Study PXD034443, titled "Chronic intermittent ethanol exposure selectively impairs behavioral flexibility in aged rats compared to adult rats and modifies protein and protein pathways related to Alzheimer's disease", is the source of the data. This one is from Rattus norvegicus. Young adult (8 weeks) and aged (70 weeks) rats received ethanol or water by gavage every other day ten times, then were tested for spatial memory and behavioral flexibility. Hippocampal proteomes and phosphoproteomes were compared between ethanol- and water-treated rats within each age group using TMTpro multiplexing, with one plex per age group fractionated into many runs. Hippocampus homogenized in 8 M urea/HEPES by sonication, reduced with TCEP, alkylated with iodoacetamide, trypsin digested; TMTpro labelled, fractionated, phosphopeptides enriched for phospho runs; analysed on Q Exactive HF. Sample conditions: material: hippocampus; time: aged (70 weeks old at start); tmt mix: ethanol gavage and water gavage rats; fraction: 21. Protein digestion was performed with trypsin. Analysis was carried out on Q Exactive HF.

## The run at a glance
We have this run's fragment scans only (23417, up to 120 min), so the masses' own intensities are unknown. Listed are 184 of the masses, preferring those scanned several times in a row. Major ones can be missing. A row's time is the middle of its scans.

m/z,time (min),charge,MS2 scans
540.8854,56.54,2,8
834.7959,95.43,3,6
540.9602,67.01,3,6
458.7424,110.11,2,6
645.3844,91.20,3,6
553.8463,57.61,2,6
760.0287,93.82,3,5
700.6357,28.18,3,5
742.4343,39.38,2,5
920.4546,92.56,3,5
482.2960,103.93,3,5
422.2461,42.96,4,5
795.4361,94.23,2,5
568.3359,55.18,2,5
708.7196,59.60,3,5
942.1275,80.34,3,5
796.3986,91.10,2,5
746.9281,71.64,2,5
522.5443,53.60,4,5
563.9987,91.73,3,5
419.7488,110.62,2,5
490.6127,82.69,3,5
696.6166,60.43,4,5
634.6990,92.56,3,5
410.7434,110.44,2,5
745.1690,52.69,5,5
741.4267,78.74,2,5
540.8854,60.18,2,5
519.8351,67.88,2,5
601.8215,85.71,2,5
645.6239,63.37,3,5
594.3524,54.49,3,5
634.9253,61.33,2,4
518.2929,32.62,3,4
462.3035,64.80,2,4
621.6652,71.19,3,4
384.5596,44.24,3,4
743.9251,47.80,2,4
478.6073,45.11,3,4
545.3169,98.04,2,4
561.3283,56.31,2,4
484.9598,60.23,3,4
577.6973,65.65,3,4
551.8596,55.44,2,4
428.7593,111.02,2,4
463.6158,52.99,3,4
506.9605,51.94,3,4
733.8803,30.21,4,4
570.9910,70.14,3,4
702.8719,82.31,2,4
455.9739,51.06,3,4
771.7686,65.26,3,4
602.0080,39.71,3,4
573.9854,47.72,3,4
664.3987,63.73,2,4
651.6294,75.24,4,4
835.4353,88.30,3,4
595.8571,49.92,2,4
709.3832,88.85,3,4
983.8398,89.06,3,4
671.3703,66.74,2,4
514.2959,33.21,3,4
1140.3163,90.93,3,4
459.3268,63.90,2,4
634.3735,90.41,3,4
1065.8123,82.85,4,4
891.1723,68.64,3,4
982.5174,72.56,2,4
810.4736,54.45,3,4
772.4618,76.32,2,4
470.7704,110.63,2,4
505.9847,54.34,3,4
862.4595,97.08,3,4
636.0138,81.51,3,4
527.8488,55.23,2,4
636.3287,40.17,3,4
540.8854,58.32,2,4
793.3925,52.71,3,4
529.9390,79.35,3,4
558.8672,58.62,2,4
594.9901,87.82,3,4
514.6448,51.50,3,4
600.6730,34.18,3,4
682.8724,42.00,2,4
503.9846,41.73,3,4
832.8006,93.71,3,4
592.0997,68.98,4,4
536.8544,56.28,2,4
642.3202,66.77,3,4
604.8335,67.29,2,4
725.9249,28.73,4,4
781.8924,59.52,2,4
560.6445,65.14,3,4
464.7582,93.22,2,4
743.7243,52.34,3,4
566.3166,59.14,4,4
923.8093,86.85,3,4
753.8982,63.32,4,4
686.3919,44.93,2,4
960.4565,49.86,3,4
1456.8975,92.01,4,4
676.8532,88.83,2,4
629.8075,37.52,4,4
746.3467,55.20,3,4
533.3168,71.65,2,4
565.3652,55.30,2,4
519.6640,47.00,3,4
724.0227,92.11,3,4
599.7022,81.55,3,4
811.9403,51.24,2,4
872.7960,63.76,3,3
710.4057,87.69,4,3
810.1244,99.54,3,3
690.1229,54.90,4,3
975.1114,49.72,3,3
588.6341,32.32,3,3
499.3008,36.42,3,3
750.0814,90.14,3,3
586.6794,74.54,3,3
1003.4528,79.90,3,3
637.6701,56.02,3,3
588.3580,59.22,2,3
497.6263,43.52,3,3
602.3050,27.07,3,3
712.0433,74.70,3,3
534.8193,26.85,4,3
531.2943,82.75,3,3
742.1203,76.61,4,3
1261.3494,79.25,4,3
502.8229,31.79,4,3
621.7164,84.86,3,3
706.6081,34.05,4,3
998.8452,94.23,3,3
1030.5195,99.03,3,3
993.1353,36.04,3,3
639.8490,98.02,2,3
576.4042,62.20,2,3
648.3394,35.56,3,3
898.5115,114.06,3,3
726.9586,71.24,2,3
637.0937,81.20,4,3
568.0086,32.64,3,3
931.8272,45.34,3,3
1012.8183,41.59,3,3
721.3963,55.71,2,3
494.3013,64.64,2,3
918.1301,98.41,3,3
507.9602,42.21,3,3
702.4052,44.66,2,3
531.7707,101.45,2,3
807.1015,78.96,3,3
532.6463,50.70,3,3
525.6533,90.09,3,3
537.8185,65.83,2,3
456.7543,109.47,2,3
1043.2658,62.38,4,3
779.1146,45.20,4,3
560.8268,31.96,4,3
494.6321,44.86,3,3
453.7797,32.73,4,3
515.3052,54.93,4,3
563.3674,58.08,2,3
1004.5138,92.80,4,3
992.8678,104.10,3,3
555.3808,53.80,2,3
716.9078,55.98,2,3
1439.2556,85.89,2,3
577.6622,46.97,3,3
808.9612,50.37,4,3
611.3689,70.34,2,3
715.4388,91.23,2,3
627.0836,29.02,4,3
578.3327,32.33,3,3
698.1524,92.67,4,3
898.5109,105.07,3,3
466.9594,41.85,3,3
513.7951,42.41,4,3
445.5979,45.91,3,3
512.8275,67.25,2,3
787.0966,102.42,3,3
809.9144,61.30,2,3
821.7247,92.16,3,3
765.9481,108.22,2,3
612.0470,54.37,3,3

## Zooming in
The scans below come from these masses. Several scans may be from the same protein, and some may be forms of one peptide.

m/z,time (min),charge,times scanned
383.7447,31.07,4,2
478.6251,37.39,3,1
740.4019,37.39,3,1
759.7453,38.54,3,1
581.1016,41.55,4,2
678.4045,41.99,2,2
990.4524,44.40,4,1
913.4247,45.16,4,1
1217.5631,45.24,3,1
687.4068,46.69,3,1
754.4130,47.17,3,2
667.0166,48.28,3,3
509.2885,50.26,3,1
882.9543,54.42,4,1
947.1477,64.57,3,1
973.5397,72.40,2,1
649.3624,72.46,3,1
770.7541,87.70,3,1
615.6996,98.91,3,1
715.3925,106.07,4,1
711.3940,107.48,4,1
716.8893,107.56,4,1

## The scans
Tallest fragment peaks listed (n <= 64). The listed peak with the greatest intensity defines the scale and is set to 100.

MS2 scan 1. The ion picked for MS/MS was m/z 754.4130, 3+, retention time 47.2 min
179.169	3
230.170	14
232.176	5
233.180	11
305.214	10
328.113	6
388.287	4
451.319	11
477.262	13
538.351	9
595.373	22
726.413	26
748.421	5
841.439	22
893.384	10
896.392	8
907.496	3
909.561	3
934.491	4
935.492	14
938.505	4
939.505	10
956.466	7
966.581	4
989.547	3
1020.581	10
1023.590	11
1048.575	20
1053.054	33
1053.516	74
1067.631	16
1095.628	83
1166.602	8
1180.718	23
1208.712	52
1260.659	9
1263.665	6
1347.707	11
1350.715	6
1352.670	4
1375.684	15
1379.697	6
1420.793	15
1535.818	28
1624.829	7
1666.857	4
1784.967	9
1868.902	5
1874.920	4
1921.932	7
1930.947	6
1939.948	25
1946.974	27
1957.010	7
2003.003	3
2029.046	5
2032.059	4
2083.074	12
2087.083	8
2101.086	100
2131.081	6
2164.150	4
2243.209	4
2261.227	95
Suggested sequence: (+304.21)-GDK(+304.21)GEIPDDMGSK(+304.21) (confidence 99%)
From: Disks large homolog 1 (Dlg1, Q62696)
Peak labels: [(305.214, "tag ion"), (328.113, "internal PDD"), (451.319, "y1"), (477.262, "b2"), (538.351, "y2"), (595.373, "y3"), (726.413, "y4"), (841.439, "y5"), (909.561, "b3"), (956.466, "y6"), (966.581, "b4"), (1053.516, "y7"), (1067.631, "a5"), (1095.628, "b5"), (1166.602, "y8"), (1180.718, "a6"), (1208.712, "b6"), (1352.670, "y10"), (1420.793, "b8"), (1535.818, "b9"), (1666.857, "b10"), (1784.967, "y11"), (2261.227, "parent")]

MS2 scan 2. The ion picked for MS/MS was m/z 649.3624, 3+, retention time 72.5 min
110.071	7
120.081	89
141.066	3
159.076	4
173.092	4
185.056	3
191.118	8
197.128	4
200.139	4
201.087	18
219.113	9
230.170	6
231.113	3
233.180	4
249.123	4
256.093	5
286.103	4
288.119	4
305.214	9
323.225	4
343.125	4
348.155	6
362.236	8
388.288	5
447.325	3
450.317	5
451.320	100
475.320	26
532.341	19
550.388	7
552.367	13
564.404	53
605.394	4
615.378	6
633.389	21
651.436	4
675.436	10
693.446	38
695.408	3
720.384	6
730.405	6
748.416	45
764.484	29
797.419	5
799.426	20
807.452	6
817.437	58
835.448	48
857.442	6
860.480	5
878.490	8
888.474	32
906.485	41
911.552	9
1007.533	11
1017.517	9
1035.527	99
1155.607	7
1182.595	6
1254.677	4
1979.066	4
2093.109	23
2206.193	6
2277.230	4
Suggested sequence: (+304.21)-GIGTDSAEFAELK(+304.21) (confidence 99%)
From: CAP-Gly domain-containing linker protein 1 (Clip1, Q9JK25)
Peak labels: [(120.081, "imm. F"), (141.066, "internal GT-H2O"), (159.076, "internal GT"), (173.092, "internal AE-CO"), (191.118, "internal FA-CO"), (201.087, "internal AE"), (219.113, "internal FA"), (288.119, "internal SAE"), (305.214, "tag ion"), (348.155, "internal AEF"), (362.236, "b1"), (447.325, "a2"), (451.320, "y1"), (475.320, "b2"), (532.341, "b3"), (564.404, "y2"), (605.394, "a4"), (615.378, "b4-H2O"), (633.389, "b4"), (675.436, "y3-H2O"), (693.446, "y3"), (730.405, "b5-H2O"), (748.416, "b5"), (764.484, "y4"), (807.452, "a6"), (817.437, "b6-H2O"), (835.448, "b6"), (878.490, "a7"), (888.474, "b7-H2O"), (906.485, "b7"), (911.552, "y5"), (1007.533, "a8"), (1017.517, "b8-H2O"), (1035.527, "b8"), (1182.595, "b9")]

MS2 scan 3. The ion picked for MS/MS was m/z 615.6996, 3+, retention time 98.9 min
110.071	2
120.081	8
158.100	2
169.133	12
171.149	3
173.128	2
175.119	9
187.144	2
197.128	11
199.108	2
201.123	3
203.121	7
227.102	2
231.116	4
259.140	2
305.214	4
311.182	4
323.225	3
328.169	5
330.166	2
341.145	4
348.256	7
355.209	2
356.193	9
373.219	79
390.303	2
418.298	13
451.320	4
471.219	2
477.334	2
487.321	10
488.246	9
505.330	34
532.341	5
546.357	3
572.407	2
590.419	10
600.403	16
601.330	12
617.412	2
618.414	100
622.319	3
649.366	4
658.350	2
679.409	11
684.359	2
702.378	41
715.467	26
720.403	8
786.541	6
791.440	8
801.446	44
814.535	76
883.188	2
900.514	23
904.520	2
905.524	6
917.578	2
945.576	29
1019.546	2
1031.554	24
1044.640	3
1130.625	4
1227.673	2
Suggested sequence: (+304.21)-LSIPVMVVTLDPTR (confidence 99%)
From: Transmembrane protein 259 (Tmem259, F1LPC5)
Peak labels: [(169.133, "internal PV-CO"), (173.128, "internal SI-CO"), (175.119, "y1"), (197.128, "internal PV"), (199.108, "internal PT"), (201.123, "internal SI"), (203.121, "internal VM-CO"), (231.116, "internal VM"), (259.140, "y2-NH3"), (305.214, "tag ion"), (328.169, "internal PVM"), (330.166, "internal TLD"), (355.209, "y3-H2O"), (356.193, "y3-NH3"), (373.219, "y3"), (390.303, "a1"), (418.298, "b1"), (471.219, "y4-NH3"), (477.334, "a2"), (487.321, "b2-H2O"), (488.246, "y4"), (505.330, "b2"), (590.419, "a3"), (600.403, "b3-H2O"), (601.330, "y5"), (618.414, "b3"), (702.378, "y6"), (715.467, "b4"), (786.541, "a5"), (801.446, "y7"), (814.535, "b5"), (900.514, "y8"), (917.578, "a6"), (945.576, "b6"), (1031.554, "y9"), (1044.640, "b7"), (1130.625, "y10"), (1227.673, "y11")]

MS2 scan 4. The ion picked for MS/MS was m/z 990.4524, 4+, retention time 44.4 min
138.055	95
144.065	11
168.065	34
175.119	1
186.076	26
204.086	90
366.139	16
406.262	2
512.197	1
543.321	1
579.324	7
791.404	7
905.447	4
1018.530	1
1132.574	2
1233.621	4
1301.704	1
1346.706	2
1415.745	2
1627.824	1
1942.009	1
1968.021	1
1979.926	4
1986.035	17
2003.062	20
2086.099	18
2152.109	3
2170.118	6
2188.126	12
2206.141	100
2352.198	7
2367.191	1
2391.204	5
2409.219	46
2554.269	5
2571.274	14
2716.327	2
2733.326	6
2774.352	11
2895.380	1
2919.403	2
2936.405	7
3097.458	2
Suggested sequence: (+304.21)-THNLTNLNPDLQYR carrying about 1956 Da of N-glycan of unsettled composition (confidence 90%)
From: Neural cell adhesion molecule L1 (L1cam, Q05695)
Peak labels: [(138.055, "oxonium HexNAc fragment"), (144.065, "oxonium HexNAc fragment"), (168.065, "oxonium HexNAc-2H2O"), (175.119, "y1"), (186.076, "oxonium HexNAc-H2O"), (204.086, "oxonium HexNAc"), (366.139, "oxonium HexHexNAc"), (406.262, "b1"), (512.197, "oxonium HexHexNAcFuc"), (543.321, "b2"), (579.324, "y4"), (791.404, "y6"), (905.447, "y7"), (1018.530, "y8"), (1132.574, "y9"), (1233.621, "y10"), (1346.706, "y11"), (2003.062, "Y0"), (2206.141, "Y1"), (2352.198, "Y1+Fuc"), (2409.219, "Y2"), (2571.274, "Y3"), (2733.326, "Y4"), (2895.380, "Y5")]

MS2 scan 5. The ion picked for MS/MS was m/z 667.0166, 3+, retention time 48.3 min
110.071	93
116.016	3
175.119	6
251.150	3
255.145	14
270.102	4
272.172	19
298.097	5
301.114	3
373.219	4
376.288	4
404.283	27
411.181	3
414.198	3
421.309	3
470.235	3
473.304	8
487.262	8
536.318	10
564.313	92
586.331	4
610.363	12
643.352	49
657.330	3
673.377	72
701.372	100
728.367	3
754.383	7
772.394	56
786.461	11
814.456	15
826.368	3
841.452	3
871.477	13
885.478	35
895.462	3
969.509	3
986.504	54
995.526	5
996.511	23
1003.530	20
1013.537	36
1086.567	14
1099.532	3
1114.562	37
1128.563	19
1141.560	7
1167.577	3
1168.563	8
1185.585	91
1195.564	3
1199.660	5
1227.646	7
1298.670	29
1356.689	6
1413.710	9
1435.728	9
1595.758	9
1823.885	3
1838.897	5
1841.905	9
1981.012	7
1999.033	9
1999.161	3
Suggested sequence: (+304.21)-VC(+57.02)HLGDQLEGVNTPR (confidence 99%)
From: Exocyst complex component 5 (Exoc5, P97878)
Peak labels: [(110.071, "imm. H"), (175.119, "y1"), (251.150, "internal HL"), (255.145, "y2-NH3"), (270.102, "internal C(+57.02)H-CO"), (272.172, "y2"), (298.097, "internal C(+57.02)H"), (301.114, "internal GDQ"), (373.219, "y3"), (376.288, "a1"), (404.283, "b1"), (411.181, "internal C(+57.02)HL"), (414.198, "internal LGDQ"), (470.235, "y4-NH3"), (487.262, "y4"), (536.318, "a2"), (564.313, "b2"), (586.331, "y5"), (643.352, "y6"), (673.377, "a3"), (701.372, "b3"), (754.383, "y7-H2O"), (772.394, "y7"), (786.461, "a4"), (814.456, "b4"), (871.477, "b5"), (885.478, "y8"), (986.504, "b6"), (995.526, "y9-H2O"), (996.511, "y9-NH3"), (1013.537, "y9"), (1086.567, "a7"), (1114.562, "b7"), (1128.563, "y10"), (1167.577, "y11-H2O"), (1168.563, "y11-NH3"), (1185.585, "y11"), (1227.646, "b8"), (1298.670, "y12"), (1356.689, "b9"), (1413.710, "b10"), (1435.728, "y13"), (1595.758, "y14"), (1999.033, "parent")]

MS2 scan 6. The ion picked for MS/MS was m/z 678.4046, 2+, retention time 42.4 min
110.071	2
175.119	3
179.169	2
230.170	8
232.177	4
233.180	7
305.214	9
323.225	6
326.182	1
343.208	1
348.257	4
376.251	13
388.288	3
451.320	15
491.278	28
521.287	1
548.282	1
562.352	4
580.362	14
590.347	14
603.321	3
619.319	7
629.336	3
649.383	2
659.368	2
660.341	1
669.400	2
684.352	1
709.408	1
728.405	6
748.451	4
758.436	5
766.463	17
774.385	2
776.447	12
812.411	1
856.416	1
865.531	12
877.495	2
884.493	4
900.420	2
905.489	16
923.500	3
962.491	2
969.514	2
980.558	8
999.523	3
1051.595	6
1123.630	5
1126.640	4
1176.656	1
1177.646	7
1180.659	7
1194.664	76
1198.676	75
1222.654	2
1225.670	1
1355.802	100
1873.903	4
Suggested sequence: (+304.21)-ADVSVEK(+304.21) (confidence 99%)
From: Calmodulin-regulated spectrin-associated protein 2 (Camsap2, D4AEC2)
Peak labels: [(305.214, "tag ion"), (348.257, "a1"), (376.251, "b1"), (451.320, "y1"), (491.278, "b2"), (562.352, "a3"), (580.362, "y2"), (590.347, "b3"), (659.368, "b4-H2O"), (669.400, "parent-H2O++"), (748.451, "y4-H2O"), (758.436, "b5-H2O"), (766.463, "y4"), (776.447, "b5"), (865.531, "y5"), (877.495, "a6"), (905.489, "b6"), (980.558, "y6"), (1355.802, "parent")]

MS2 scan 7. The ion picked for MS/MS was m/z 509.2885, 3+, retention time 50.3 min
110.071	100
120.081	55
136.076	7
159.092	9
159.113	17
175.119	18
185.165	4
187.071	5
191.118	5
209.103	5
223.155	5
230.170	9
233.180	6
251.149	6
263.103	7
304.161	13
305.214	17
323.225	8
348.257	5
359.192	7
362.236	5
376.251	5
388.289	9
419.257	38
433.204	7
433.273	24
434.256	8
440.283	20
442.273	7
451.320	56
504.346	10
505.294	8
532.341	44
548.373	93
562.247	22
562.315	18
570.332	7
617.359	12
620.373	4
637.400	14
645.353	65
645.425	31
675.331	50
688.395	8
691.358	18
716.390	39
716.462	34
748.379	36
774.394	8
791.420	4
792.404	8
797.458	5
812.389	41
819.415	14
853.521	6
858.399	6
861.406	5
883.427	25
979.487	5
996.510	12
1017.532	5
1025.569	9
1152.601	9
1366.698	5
Suggested sequence: (+304.21)-GGPEAFDPK(+304.21) (confidence 99%)
From: Exocyst complex component 5 (Exoc5, P97878)
Peak labels: [(120.081, "imm. F"), (305.214, "tag ion"), (362.236, "b1"), (419.257, "b2"), (451.320, "y1"), (548.373, "y2"), (617.359, "a4"), (645.353, "b4"), (688.395, "a5"), (716.390, "b5")]

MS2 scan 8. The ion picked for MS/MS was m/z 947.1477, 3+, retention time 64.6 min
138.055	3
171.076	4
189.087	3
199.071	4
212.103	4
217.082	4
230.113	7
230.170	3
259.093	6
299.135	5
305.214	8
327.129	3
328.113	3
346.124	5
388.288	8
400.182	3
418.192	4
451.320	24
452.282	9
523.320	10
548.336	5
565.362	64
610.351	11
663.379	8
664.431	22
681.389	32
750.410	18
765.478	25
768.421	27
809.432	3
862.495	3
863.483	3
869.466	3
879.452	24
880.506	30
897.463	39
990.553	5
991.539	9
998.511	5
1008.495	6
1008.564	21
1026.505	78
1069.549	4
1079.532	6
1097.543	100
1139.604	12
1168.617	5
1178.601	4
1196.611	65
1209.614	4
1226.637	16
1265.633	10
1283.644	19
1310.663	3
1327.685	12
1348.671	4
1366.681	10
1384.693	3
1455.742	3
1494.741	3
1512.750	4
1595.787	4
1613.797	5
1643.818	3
Suggested sequence: (+304.21)-FASASEEAVSTQTSMQDTVNK(+304.21) (confidence 99%)
From: CAP-Gly domain-containing linker protein 1 (Clip1, Q9JK25)
Peak labels: [(171.076, "internal ST-H2O"), (189.087, "internal ST"), (199.071, "internal SE-H2O"), (212.103, "internal TQ-H2O"), (217.082, "internal SE"), (230.113, "internal TQ"), (259.093, "internal EE"), (305.214, "tag ion"), (328.113, "internal SEE-H2O"), (346.124, "internal SEE"), (418.192, "internal STQT"), (451.320, "y1"), (452.282, "b1"), (523.320, "b2"), (548.336, "y2-NH3"), (565.362, "y2"), (610.351, "b3"), (663.379, "b4-H2O"), (664.431, "y3"), (681.389, "b4"), (750.410, "b5-H2O"), (765.478, "y4"), (768.421, "b5"), (862.495, "y5-H2O"), (863.483, "y5-NH3"), (869.466, "a6"), (879.452, "b6-H2O"), (880.506, "y5"), (897.463, "b6"), (990.553, "y6-H2O"), (991.539, "y6-NH3"), (998.511, "a7"), (1008.495, "b7-H2O"), (1008.564, "y6"), (1026.505, "b7"), (1069.549, "a8"), (1079.532, "b8-H2O"), (1097.543, "b8"), (1139.604, "y7"), (1168.617, "a9"), (1178.601, "b9-H2O"), (1196.611, "b9"), (1209.614, "y8-NH3"), (1226.637, "y8"), (1265.633, "b10-H2O"), (1283.644, "b10"), (1310.663, "y9-NH3"), (1327.685, "y9"), (1366.681, "b11-H2O"), (1384.693, "b11"), (1455.742, "y10"), (1494.741, "b12-H2O"), (1512.750, "b12"), (1595.787, "b13-H2O"), (1613.797, "b13"), (1643.818, "y12")]

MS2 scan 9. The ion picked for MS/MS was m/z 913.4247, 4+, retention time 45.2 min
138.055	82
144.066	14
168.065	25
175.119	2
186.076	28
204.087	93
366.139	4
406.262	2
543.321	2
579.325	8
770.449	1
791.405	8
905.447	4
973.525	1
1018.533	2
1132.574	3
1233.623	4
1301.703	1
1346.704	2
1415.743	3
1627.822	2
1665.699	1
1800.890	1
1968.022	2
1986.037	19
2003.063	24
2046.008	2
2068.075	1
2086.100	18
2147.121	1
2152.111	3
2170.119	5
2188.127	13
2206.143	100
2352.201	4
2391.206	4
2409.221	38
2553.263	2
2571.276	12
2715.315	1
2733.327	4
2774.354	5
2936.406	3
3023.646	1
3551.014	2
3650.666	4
Suggested sequence: (+304.21)-THN(+1647.61)LTNLNPDLQYR (confidence 90%)
From: Neural cell adhesion molecule L1 (L1cam, Q05695)
Peak labels: [(138.055, "oxonium HexNAc fragment"), (144.066, "oxonium HexNAc fragment"), (168.065, "oxonium HexNAc-2H2O"), (175.119, "y1"), (186.076, "oxonium HexNAc-H2O"), (204.087, "oxonium HexNAc"), (366.139, "oxonium HexHexNAc"), (406.262, "b1"), (543.321, "b2"), (579.325, "y4"), (770.449, "b4"), (791.405, "y6"), (905.447, "y7"), (1018.533, "y8"), (1132.574, "y9"), (1233.623, "y10"), (1346.704, "y11"), (2003.063, "Y0"), (2206.143, "Y1"), (2352.201, "Y1+Fuc"), (2409.221, "Y2"), (2571.276, "Y3"), (2733.327, "Y4"), (3650.666, "parent")]

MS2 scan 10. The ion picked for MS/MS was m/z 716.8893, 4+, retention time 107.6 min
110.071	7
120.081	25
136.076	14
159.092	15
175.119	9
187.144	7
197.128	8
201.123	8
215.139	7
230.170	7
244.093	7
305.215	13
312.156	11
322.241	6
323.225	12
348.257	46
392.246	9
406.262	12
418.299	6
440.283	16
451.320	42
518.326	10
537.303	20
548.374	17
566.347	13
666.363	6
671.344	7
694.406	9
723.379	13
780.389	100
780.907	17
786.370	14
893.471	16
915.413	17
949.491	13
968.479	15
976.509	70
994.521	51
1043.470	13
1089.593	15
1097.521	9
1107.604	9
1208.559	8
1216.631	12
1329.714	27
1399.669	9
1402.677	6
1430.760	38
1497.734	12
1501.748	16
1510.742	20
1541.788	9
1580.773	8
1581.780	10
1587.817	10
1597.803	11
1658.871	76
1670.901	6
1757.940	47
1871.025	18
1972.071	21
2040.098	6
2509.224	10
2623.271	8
Suggested sequence: unidentified

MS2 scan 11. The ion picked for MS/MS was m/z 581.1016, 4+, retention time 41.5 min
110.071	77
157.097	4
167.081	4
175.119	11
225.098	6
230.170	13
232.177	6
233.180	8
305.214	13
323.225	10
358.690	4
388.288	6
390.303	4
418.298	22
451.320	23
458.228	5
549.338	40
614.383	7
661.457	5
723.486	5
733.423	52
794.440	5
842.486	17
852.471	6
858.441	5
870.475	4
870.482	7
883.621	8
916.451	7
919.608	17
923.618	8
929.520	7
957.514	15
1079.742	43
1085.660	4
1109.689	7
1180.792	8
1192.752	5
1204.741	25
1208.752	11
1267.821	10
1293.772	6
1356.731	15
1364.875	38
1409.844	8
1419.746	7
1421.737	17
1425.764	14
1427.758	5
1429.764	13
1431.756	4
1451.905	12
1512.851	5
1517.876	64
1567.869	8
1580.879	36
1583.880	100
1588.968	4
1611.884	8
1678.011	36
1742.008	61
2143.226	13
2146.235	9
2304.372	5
Suggested sequence: (+304.21)-LMPSHSPSTPVK(+304.21)K(+304.21) (confidence 99%)
From: Uncharacterized protein C6orf136 homolog (Q6MG12)
Peak labels: [(110.071, "imm. H"), (305.214, "tag ion"), (390.303, "a1"), (418.298, "b1"), (451.320, "y1"), (549.338, "b2"), (733.423, "b4"), (842.486, "a5"), (852.471, "b5-H2O"), (870.482, "b5"), (883.621, "y2"), (929.520, "a6"), (957.514, "b6"), (1079.742, "y4"), (1180.792, "y5"), (1267.821, "y6"), (1364.875, "y7"), (1451.905, "y8"), (1588.968, "y9")]

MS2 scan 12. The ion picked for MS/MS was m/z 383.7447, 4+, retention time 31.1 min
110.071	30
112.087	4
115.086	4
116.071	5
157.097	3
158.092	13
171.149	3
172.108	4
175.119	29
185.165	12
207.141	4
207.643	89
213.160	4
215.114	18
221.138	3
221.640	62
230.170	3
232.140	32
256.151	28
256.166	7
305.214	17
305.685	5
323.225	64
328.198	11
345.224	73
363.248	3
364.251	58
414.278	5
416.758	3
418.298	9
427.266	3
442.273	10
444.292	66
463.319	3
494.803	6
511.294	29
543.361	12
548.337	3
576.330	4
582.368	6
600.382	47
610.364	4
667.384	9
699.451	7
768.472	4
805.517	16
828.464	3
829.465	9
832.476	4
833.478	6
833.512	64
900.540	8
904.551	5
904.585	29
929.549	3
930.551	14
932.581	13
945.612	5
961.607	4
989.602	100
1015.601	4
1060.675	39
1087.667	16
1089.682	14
Suggested sequence: unidentified

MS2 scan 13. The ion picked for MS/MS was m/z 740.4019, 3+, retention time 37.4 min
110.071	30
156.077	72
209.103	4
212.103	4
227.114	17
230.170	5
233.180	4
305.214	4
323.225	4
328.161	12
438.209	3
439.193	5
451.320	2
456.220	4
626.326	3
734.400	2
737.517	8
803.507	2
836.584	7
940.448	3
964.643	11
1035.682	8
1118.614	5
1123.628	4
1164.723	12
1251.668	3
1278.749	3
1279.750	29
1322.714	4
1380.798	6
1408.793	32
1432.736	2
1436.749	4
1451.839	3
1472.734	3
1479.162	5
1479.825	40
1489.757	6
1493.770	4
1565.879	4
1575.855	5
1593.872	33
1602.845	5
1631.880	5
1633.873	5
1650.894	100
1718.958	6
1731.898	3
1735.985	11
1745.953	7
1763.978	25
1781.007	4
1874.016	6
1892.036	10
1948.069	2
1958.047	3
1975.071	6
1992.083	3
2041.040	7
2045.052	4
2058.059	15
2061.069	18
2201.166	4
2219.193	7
Suggested sequence: (+304.21)-K(+304.21)VQAEDEANGLQTAH (confidence 99%)
From: CAP-Gly domain-containing linker protein 1 (Clip1, Q9JK25)
Peak labels: [(110.071, "imm. H"), (156.077, "y1"), (209.103, "y2-H2O"), (227.114, "y2"), (305.214, "tag ion"), (328.161, "y3"), (438.209, "y4-H2O"), (439.193, "y4-NH3"), (456.220, "y4"), (626.326, "y6"), (734.400, "parent-H2O+++"), (737.517, "b1"), (836.584, "b2"), (940.448, "y9"), (964.643, "b3"), (1035.682, "b4"), (1164.723, "b5"), (1279.750, "b6"), (1380.798, "a7"), (1408.793, "b7"), (1451.839, "a8"), (1479.825, "b8"), (1565.879, "a9"), (1575.855, "b9-H2O"), (1593.872, "b9"), (1633.873, "b10-NH3"), (1650.894, "b10"), (1735.985, "a11"), (1745.953, "b11-H2O"), (1763.978, "b11"), (1874.016, "b12-H2O"), (1892.036, "b12"), (1975.071, "b13-H2O"), (2219.193, "parent")]

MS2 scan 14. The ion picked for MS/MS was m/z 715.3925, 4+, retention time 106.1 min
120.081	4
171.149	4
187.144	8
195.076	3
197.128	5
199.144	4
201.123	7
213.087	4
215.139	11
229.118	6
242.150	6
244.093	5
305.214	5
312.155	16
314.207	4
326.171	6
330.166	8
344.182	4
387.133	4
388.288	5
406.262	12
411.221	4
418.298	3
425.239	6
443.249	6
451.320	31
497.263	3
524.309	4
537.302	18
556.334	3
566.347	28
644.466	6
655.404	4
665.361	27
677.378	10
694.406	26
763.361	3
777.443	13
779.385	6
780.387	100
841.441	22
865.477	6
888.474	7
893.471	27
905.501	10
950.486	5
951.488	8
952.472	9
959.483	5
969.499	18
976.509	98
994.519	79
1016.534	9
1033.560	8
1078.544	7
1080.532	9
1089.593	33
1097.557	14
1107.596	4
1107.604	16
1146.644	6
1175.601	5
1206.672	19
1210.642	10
Suggested sequence: (+304.21)-TMQDITLVVETLLQQM(+15.99)QDK(+304.21) (confidence 99%)
From: Heat shock factor-binding protein 1 (Hsbp1, Q8K3X8)
Peak labels: [(171.149, "internal VV-CO"), (187.144, "internal IT-CO"), (197.128, "internal IT-H2O"), (199.144, "internal VV"), (201.123, "internal DI-CO"), (215.139, "internal IT"), (229.118, "internal DI"), (242.150, "internal LQ"), (244.093, "internal QD"), (305.214, "tag ion"), (312.155, "internal DIT-H2O"), (314.207, "internal TLV"), (326.171, "internal ETL-H2O"), (330.166, "internal DIT"), (344.182, "internal ETL"), (406.262, "b1"), (443.249, "internal DITL"), (451.320, "y1"), (537.302, "b2"), (566.347, "y2"), (665.361, "b3"), (677.378, "y3-NH3"), (694.406, "y3"), (763.361, "b4-NH3"), (777.443, "y4-CH4SO"), (780.387, "b4"), (841.441, "y4"), (865.477, "a5"), (893.471, "b5"), (905.501, "y5-CH4SO"), (951.488, "y5-H2O"), (952.472, "y5-NH3"), (969.499, "y5"), (976.509, "b6-H2O"), (994.519, "b6"), (1033.560, "y6-CH4SO"), (1080.532, "y6-NH3"), (1089.593, "b7-H2O"), (1097.557, "y6"), (1107.604, "b7"), (1146.644, "y7-CH4SO"), (1206.672, "b8"), (1210.642, "y7")]

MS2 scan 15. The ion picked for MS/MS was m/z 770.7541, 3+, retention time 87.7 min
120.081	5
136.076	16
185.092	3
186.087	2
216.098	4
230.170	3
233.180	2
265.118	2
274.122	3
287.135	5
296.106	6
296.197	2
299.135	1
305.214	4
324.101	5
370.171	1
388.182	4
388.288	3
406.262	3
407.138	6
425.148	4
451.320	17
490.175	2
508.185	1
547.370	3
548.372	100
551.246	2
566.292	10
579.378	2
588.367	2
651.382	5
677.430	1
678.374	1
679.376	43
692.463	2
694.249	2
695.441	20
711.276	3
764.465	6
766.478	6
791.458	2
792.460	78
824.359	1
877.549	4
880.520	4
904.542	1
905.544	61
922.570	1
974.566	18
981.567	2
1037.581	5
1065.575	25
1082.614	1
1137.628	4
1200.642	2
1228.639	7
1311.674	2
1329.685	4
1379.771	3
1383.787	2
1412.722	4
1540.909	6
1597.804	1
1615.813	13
Suggested sequence: (+304.21)-TC(+57.02)LLIC(+57.02)YTTNAFPK(+304.21) (confidence 99%)
From: Rho-related GTP-binding protein RhoG (Rhog, Q32PX6)
Peak labels: [(120.081, "imm. F"), (136.076, "imm. Y"), (186.087, "internal NA"), (216.098, "internal TN"), (265.118, "internal YT"), (274.122, "internal C(+57.02)L"), (287.135, "internal TNA"), (296.106, "internal C(+57.02)Y-CO"), (305.214, "tag ion"), (324.101, "internal C(+57.02)Y"), (388.182, "internal TTNA"), (406.262, "b1"), (407.138, "internal C(+57.02)YT-H2O"), (425.148, "internal C(+57.02)YT"), (451.320, "y1"), (548.372, "y2"), (566.292, "b2"), (651.382, "a3"), (677.430, "y3-H2O"), (679.376, "b3"), (695.441, "y3"), (764.465, "a4"), (766.478, "y4"), (792.460, "b4"), (877.549, "a5"), (880.520, "y5"), (905.544, "b5"), (981.567, "y6"), (1037.581, "a6"), (1065.575, "b6"), (1082.614, "y7"), (1200.642, "a7"), (1228.639, "b7"), (1311.674, "b8-H2O"), (1329.685, "b8"), (1412.722, "b9-H2O"), (1597.804, "b11-H2O"), (1615.813, "b11")]

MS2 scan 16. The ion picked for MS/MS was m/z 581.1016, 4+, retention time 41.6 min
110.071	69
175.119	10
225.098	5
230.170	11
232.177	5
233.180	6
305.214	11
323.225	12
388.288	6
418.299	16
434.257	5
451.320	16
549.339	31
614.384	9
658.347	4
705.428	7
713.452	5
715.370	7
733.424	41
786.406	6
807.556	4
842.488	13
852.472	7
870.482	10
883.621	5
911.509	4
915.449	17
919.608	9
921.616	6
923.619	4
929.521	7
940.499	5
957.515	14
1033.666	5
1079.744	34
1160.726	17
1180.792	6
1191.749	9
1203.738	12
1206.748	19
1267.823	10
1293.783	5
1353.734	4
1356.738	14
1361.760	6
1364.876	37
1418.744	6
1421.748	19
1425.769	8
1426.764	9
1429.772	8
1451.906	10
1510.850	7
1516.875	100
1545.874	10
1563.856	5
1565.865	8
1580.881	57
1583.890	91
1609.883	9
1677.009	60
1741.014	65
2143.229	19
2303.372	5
The same precursor as scan 11 and at about the same time. The peaks in common include scan 11's b6, y1, y2, y4, y5, y6, y7 and y8.
Suggested sequence: (+304.21)-LMPSHSPSTPVK(+304.21)K(+304.21) (confidence 99%)
From: Uncharacterized protein C6orf136 homolog (Q6MG12)
Peak labels: [(110.071, "imm. H"), (305.214, "tag ion"), (418.299, "b1"), (451.320, "y1"), (549.339, "b2"), (705.428, "a4"), (733.424, "b4"), (842.488, "a5"), (852.472, "b5-H2O"), (870.482, "b5"), (883.621, "y2"), (929.521, "a6"), (957.515, "b6"), (1079.744, "y4"), (1180.792, "y5"), (1267.823, "y6"), (1364.876, "y7"), (1451.906, "y8")]

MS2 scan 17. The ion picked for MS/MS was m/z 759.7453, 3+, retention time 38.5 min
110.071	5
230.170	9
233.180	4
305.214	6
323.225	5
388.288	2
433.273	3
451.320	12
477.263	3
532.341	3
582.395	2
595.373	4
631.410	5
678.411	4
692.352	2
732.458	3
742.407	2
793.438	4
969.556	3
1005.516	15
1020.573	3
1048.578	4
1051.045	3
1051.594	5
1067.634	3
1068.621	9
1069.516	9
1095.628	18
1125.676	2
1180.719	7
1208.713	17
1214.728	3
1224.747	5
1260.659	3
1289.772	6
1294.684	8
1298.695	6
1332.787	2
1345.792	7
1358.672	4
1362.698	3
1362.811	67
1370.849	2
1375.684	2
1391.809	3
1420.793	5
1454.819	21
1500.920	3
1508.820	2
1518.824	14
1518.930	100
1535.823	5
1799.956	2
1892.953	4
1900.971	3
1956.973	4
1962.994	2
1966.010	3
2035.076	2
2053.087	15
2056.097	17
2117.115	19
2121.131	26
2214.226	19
Compared with scan 1, the neutral mass is about 16.00 Da heavier. Shared peaks include that scan's b2, b5, b6, b8, b9, y1 and y3. Shifted by that mass: that scan's y4 to 742.407, y7 to 1069.516.
Suggested sequence: (+304.21)-GDK(+304.21)GEIPDDM(+15.99)GSK(+304.21) (confidence 90%)
From: Disks large homolog 1 (Dlg1, Q62696)
Peak labels: [(305.214, "tag ion"), (451.320, "y1"), (477.263, "b2"), (595.373, "y3"), (678.411, "y4-CH4SO"), (742.407, "y4"), (793.438, "y5-CH4SO"), (1005.516, "y7-CH4SO"), (1067.634, "a5"), (1069.516, "y7"), (1095.628, "b5"), (1180.719, "a6"), (1208.713, "b6"), (1420.793, "b8"), (1535.823, "b9")]

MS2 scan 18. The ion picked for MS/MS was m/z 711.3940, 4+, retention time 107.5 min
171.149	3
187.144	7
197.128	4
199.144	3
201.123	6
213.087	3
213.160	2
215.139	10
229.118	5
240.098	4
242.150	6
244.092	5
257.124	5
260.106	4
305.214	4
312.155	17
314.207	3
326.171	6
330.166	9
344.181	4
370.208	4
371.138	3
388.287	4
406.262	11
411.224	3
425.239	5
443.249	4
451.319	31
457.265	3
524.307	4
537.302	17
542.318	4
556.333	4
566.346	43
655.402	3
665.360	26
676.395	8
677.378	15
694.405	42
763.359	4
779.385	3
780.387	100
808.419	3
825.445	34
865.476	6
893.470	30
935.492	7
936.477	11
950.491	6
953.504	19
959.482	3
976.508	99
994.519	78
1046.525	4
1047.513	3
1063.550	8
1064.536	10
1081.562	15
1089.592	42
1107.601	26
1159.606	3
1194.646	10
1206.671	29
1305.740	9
Against scan 14, this peptide measures about 15.99 Da lighter. Recurring here: that scan's b4, b5, b6, b7, b8, y1, y2 and y3. Moved by the same mass: scan 14's y4 to 825.445, y5 to 953.504, y6 to 1081.562, y7 to 1194.646.
Suggested sequence: (+304.21)-TMQDITLVVETLLQQMQDK(+304.21) (confidence 99%)
From: Heat shock factor-binding protein 1 (Hsbp1, Q8K3X8)
Peak labels: [(171.149, "internal VV-CO"), (187.144, "internal IT-CO"), (197.128, "internal IT-H2O"), (199.144, "internal VV"), (201.123, "internal DI-CO"), (213.160, "internal LV"), (215.139, "internal IT"), (229.118, "internal DI"), (242.150, "internal LQ"), (244.092, "internal QD"), (257.124, "internal QQ"), (260.106, "internal MQ"), (305.214, "tag ion"), (312.155, "internal DIT-H2O"), (314.207, "internal TLV"), (326.171, "internal ETL-H2O"), (330.166, "internal DIT"), (344.181, "internal ETL"), (370.208, "internal LQQ"), (406.262, "b1"), (443.249, "internal DITL"), (451.319, "y1"), (457.265, "internal ETLL"), (537.302, "b2"), (566.346, "y2"), (665.360, "b3"), (676.395, "y3-H2O"), (677.378, "y3-NH3"), (694.405, "y3"), (763.359, "b4-NH3"), (780.387, "b4"), (808.419, "y4-NH3"), (825.445, "y4"), (865.476, "a5"), (893.470, "b5"), (935.492, "y5-H2O"), (936.477, "y5-NH3"), (953.504, "y5"), (976.508, "b6-H2O"), (994.519, "b6"), (1063.550, "y6-H2O"), (1064.536, "y6-NH3"), (1081.562, "y6"), (1107.601, "b7"), (1194.646, "y7"), (1206.671, "b8"), (1305.740, "b9")]

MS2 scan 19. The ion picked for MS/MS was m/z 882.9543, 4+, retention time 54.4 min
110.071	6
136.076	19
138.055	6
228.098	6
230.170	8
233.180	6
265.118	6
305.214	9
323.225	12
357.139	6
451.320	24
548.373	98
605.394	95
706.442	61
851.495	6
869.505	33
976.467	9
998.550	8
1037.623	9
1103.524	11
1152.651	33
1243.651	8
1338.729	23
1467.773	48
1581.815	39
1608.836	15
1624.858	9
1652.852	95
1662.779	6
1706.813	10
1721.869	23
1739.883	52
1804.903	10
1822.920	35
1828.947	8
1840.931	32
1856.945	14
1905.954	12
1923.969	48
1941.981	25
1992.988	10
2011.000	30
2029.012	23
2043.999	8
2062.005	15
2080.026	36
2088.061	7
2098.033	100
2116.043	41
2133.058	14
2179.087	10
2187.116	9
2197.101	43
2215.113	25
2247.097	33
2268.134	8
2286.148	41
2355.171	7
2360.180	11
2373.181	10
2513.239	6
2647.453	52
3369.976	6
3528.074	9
Suggested sequence: (+304.21)-NGEK(+304.21)DWENASTTSSVASGTEYTGPK(+304.21) (confidence 99%)
From: Calmodulin-regulated spectrin-associated protein 2 (Camsap2, D4AEC2)
Peak labels: [(136.076, "imm. Y"), (265.118, "internal YT"), (305.214, "tag ion"), (451.320, "y1"), (548.373, "y2"), (605.394, "y3"), (706.442, "y4"), (851.495, "y5-H2O"), (869.505, "y5"), (998.550, "y6"), (1037.623, "b4"), (1152.651, "b5"), (1243.651, "y9"), (1338.729, "b6"), (1467.773, "b7"), (1581.815, "b8"), (1624.858, "a9"), (1652.852, "b9"), (1721.869, "b10-H2O"), (1739.883, "b10"), (1822.920, "b11-H2O"), (1840.931, "b11"), (1923.969, "b12-H2O"), (1941.981, "b12"), (2011.000, "b13-H2O"), (2029.012, "b13"), (2043.999, "y18-H2O"), (2088.061, "a14"), (2098.033, "b14-H2O"), (2116.043, "b14"), (2187.116, "a15"), (2197.101, "b15-H2O"), (2215.113, "b15"), (2268.134, "b16-H2O"), (2286.148, "b16"), (2355.171, "b17-H2O"), (2373.181, "b17"), (2513.239, "b19-H2O")]

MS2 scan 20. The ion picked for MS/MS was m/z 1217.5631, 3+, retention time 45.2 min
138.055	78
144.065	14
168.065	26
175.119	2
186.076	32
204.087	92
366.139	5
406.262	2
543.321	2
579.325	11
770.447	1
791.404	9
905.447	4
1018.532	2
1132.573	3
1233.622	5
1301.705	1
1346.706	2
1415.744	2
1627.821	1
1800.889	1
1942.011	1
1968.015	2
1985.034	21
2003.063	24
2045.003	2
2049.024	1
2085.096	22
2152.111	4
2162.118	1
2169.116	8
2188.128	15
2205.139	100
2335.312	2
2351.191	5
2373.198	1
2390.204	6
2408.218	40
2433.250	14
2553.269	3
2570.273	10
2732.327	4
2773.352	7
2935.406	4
Suggested sequence: no confident match

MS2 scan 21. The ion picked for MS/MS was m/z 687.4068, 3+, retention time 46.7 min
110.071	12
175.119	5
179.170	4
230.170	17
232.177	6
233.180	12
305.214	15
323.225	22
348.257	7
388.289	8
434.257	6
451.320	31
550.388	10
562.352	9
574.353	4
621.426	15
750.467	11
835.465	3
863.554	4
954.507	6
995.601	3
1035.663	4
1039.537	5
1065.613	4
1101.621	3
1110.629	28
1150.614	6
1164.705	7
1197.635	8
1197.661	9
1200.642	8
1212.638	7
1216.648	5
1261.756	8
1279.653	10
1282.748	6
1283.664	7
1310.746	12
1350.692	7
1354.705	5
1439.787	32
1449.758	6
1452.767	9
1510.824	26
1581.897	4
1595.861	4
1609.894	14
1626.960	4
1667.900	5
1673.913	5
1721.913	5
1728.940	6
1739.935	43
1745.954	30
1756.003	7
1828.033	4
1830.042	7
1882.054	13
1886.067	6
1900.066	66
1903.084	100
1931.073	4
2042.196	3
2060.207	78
Suggested sequence: (+304.21)-EK(+304.21)EDSLEAVK(+304.21) (confidence 99%)
From: CAP-Gly domain-containing linker protein 1 (Clip1, Q9JK25)
Peak labels: [(305.214, "tag ion"), (434.257, "b1"), (451.320, "y1"), (550.388, "y2"), (621.426, "y3"), (750.467, "y4"), (863.554, "y5"), (995.601, "b3"), (1065.613, "y7"), (1110.629, "b4"), (1197.661, "b5"), (1282.748, "a6"), (1310.746, "b6"), (1439.787, "b7"), (1510.824, "b8"), (1581.897, "a9"), (1609.894, "b9"), (1626.960, "y9"), (2060.207, "parent")]

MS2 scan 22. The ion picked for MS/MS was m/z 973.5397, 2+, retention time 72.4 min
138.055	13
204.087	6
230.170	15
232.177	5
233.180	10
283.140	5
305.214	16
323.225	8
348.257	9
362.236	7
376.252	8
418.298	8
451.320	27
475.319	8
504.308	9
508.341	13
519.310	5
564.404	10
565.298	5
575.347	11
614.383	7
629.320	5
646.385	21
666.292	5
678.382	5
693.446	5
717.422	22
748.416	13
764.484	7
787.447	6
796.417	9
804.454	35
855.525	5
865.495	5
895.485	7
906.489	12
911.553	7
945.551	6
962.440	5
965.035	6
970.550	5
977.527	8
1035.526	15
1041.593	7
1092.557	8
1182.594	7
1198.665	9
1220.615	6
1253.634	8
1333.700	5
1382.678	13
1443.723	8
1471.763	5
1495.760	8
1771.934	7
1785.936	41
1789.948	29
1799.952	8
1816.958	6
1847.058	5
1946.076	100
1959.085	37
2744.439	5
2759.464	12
The same neutral mass as scan 2, in a different charge state and at about the same time. Recurring here: that scan's b7, b8, b9, y1, y2, y3, y4 and y5.
Suggested sequence: (+304.21)-GIGTDSAEFAELK(+304.21) (confidence 99%)
From: CAP-Gly domain-containing linker protein 1 (Clip1, Q9JK25)
Peak labels: [(305.214, "tag ion"), (362.236, "b1"), (451.320, "y1"), (475.319, "b2"), (564.404, "y2"), (693.446, "y3"), (748.416, "b5"), (764.484, "y4"), (906.489, "b7"), (911.553, "y5"), (965.035, "parent-NH3++"), (1035.526, "b8"), (1182.594, "b9"), (1198.665, "y8"), (1253.634, "b10"), (1382.678, "b11"), (1471.763, "y11"), (1495.760, "b12"), (1946.076, "parent")]

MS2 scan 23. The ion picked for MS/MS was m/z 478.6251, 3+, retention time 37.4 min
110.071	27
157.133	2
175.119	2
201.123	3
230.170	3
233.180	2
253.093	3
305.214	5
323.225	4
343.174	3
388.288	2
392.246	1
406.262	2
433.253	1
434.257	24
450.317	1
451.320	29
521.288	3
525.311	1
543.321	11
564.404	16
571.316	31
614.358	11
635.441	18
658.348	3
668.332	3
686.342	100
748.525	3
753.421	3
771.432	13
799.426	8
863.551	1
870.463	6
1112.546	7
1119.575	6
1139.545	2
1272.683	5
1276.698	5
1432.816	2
Suggested sequence: (+304.21)-EHDIAIK(+304.21) (confidence 99%)
From: Cell division cycle protein 27 homolog (Cdc27, Q4V8A2)
Peak labels: [(110.071, "imm. H"), (253.093, "internal HD"), (305.214, "tag ion"), (406.262, "a1"), (434.257, "b1"), (451.320, "y1"), (543.321, "a2"), (564.404, "y2"), (571.316, "b2"), (635.441, "y3"), (658.348, "a3"), (668.332, "b3-H2O"), (686.342, "b3"), (748.525, "y4"), (771.432, "a4"), (799.426, "b4"), (863.551, "y5"), (870.463, "b5")]

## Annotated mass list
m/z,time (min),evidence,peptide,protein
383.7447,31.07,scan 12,unknown,-
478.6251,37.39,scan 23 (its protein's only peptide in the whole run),(+304.21)-EHDIAIK(+304.21),Cdc27 (rests on one peptide)
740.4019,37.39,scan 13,(+304.21)-K(+304.21)VQAEDEANGLQTAH,Clip1
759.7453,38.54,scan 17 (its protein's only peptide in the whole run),(+304.21)-GDK(+304.21)GEIPDDM(+15.99)GSK(+304.21),Dlg1 (rests on one peptide)
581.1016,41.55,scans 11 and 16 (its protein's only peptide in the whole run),(+304.21)-LMPSHSPSTPVK(+304.21)K(+304.21),Uncharacterized protein C6orf136 homolog (Q6MG12) (rests on one peptide)
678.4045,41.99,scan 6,(+304.21)-ADVSVEK(+304.21),Camsap2
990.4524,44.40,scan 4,"(+304.21)-THNLTNLNPDLQYR, glycosylated (about 1956 Da of glycan, composition uncertain)",L1cam
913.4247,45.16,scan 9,(+304.21)-THN(+1647.61)LTNLNPDLQYR,L1cam
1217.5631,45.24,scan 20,unknown,-
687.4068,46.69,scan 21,(+304.21)-EK(+304.21)EDSLEAVK(+304.21),Clip1
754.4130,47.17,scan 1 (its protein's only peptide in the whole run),(+304.21)-GDK(+304.21)GEIPDDMGSK(+304.21),Dlg1 (rests on one peptide)
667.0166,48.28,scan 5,(+304.21)-VC(+57.02)HLGDQLEGVNTPR,Exoc5
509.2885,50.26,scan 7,(+304.21)-GGPEAFDPK(+304.21),Exoc5
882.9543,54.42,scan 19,(+304.21)-NGEK(+304.21)DWENASTTSSVASGTEYTGPK(+304.21),Camsap2
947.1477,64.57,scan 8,(+304.21)-FASASEEAVSTQTSMQDTVNK(+304.21),Clip1
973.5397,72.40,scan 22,(+304.21)-GIGTDSAEFAELK(+304.21),Clip1
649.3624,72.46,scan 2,(+304.21)-GIGTDSAEFAELK(+304.21),Clip1
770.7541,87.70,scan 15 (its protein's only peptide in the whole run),(+304.21)-TC(+57.02)LLIC(+57.02)YTTNAFPK(+304.21),Rhog (rests on one peptide)
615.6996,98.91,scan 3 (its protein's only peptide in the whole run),(+304.21)-LSIPVMVVTLDPTR,Tmem259 (rests on one peptide)
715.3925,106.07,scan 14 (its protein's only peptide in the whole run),(+304.21)-TMQDITLVVETLLQQM(+15.99)QDK(+304.21),Hsbp1 (rests on one peptide)
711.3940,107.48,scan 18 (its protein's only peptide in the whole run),(+304.21)-TMQDITLVVETLLQQMQDK(+304.21),Hsbp1 (rests on one peptide)
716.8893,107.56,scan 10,unknown,-

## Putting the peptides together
- Scans 2, 8, 13, 21 and 22: 4 peptides of CAP-Gly domain-containing linker protein 1 (Clip1, Q9JK25). These scans cover residues 127-141, 636-648, 693-702 and 733-753 of its 1320 residues.
- Scans 5 and 7: 2 peptides of Exocyst complex component 5 (Exoc5, P97878). These scans cover residues 32-40 and 110-124 of its 708 residues.
- Scans 6 and 19: 2 peptides of Calmodulin-regulated spectrin-associated protein 2 (Camsap2, D4AEC2). These scans cover residues 1118-1124 and 1308-1332 of its 1470 residues.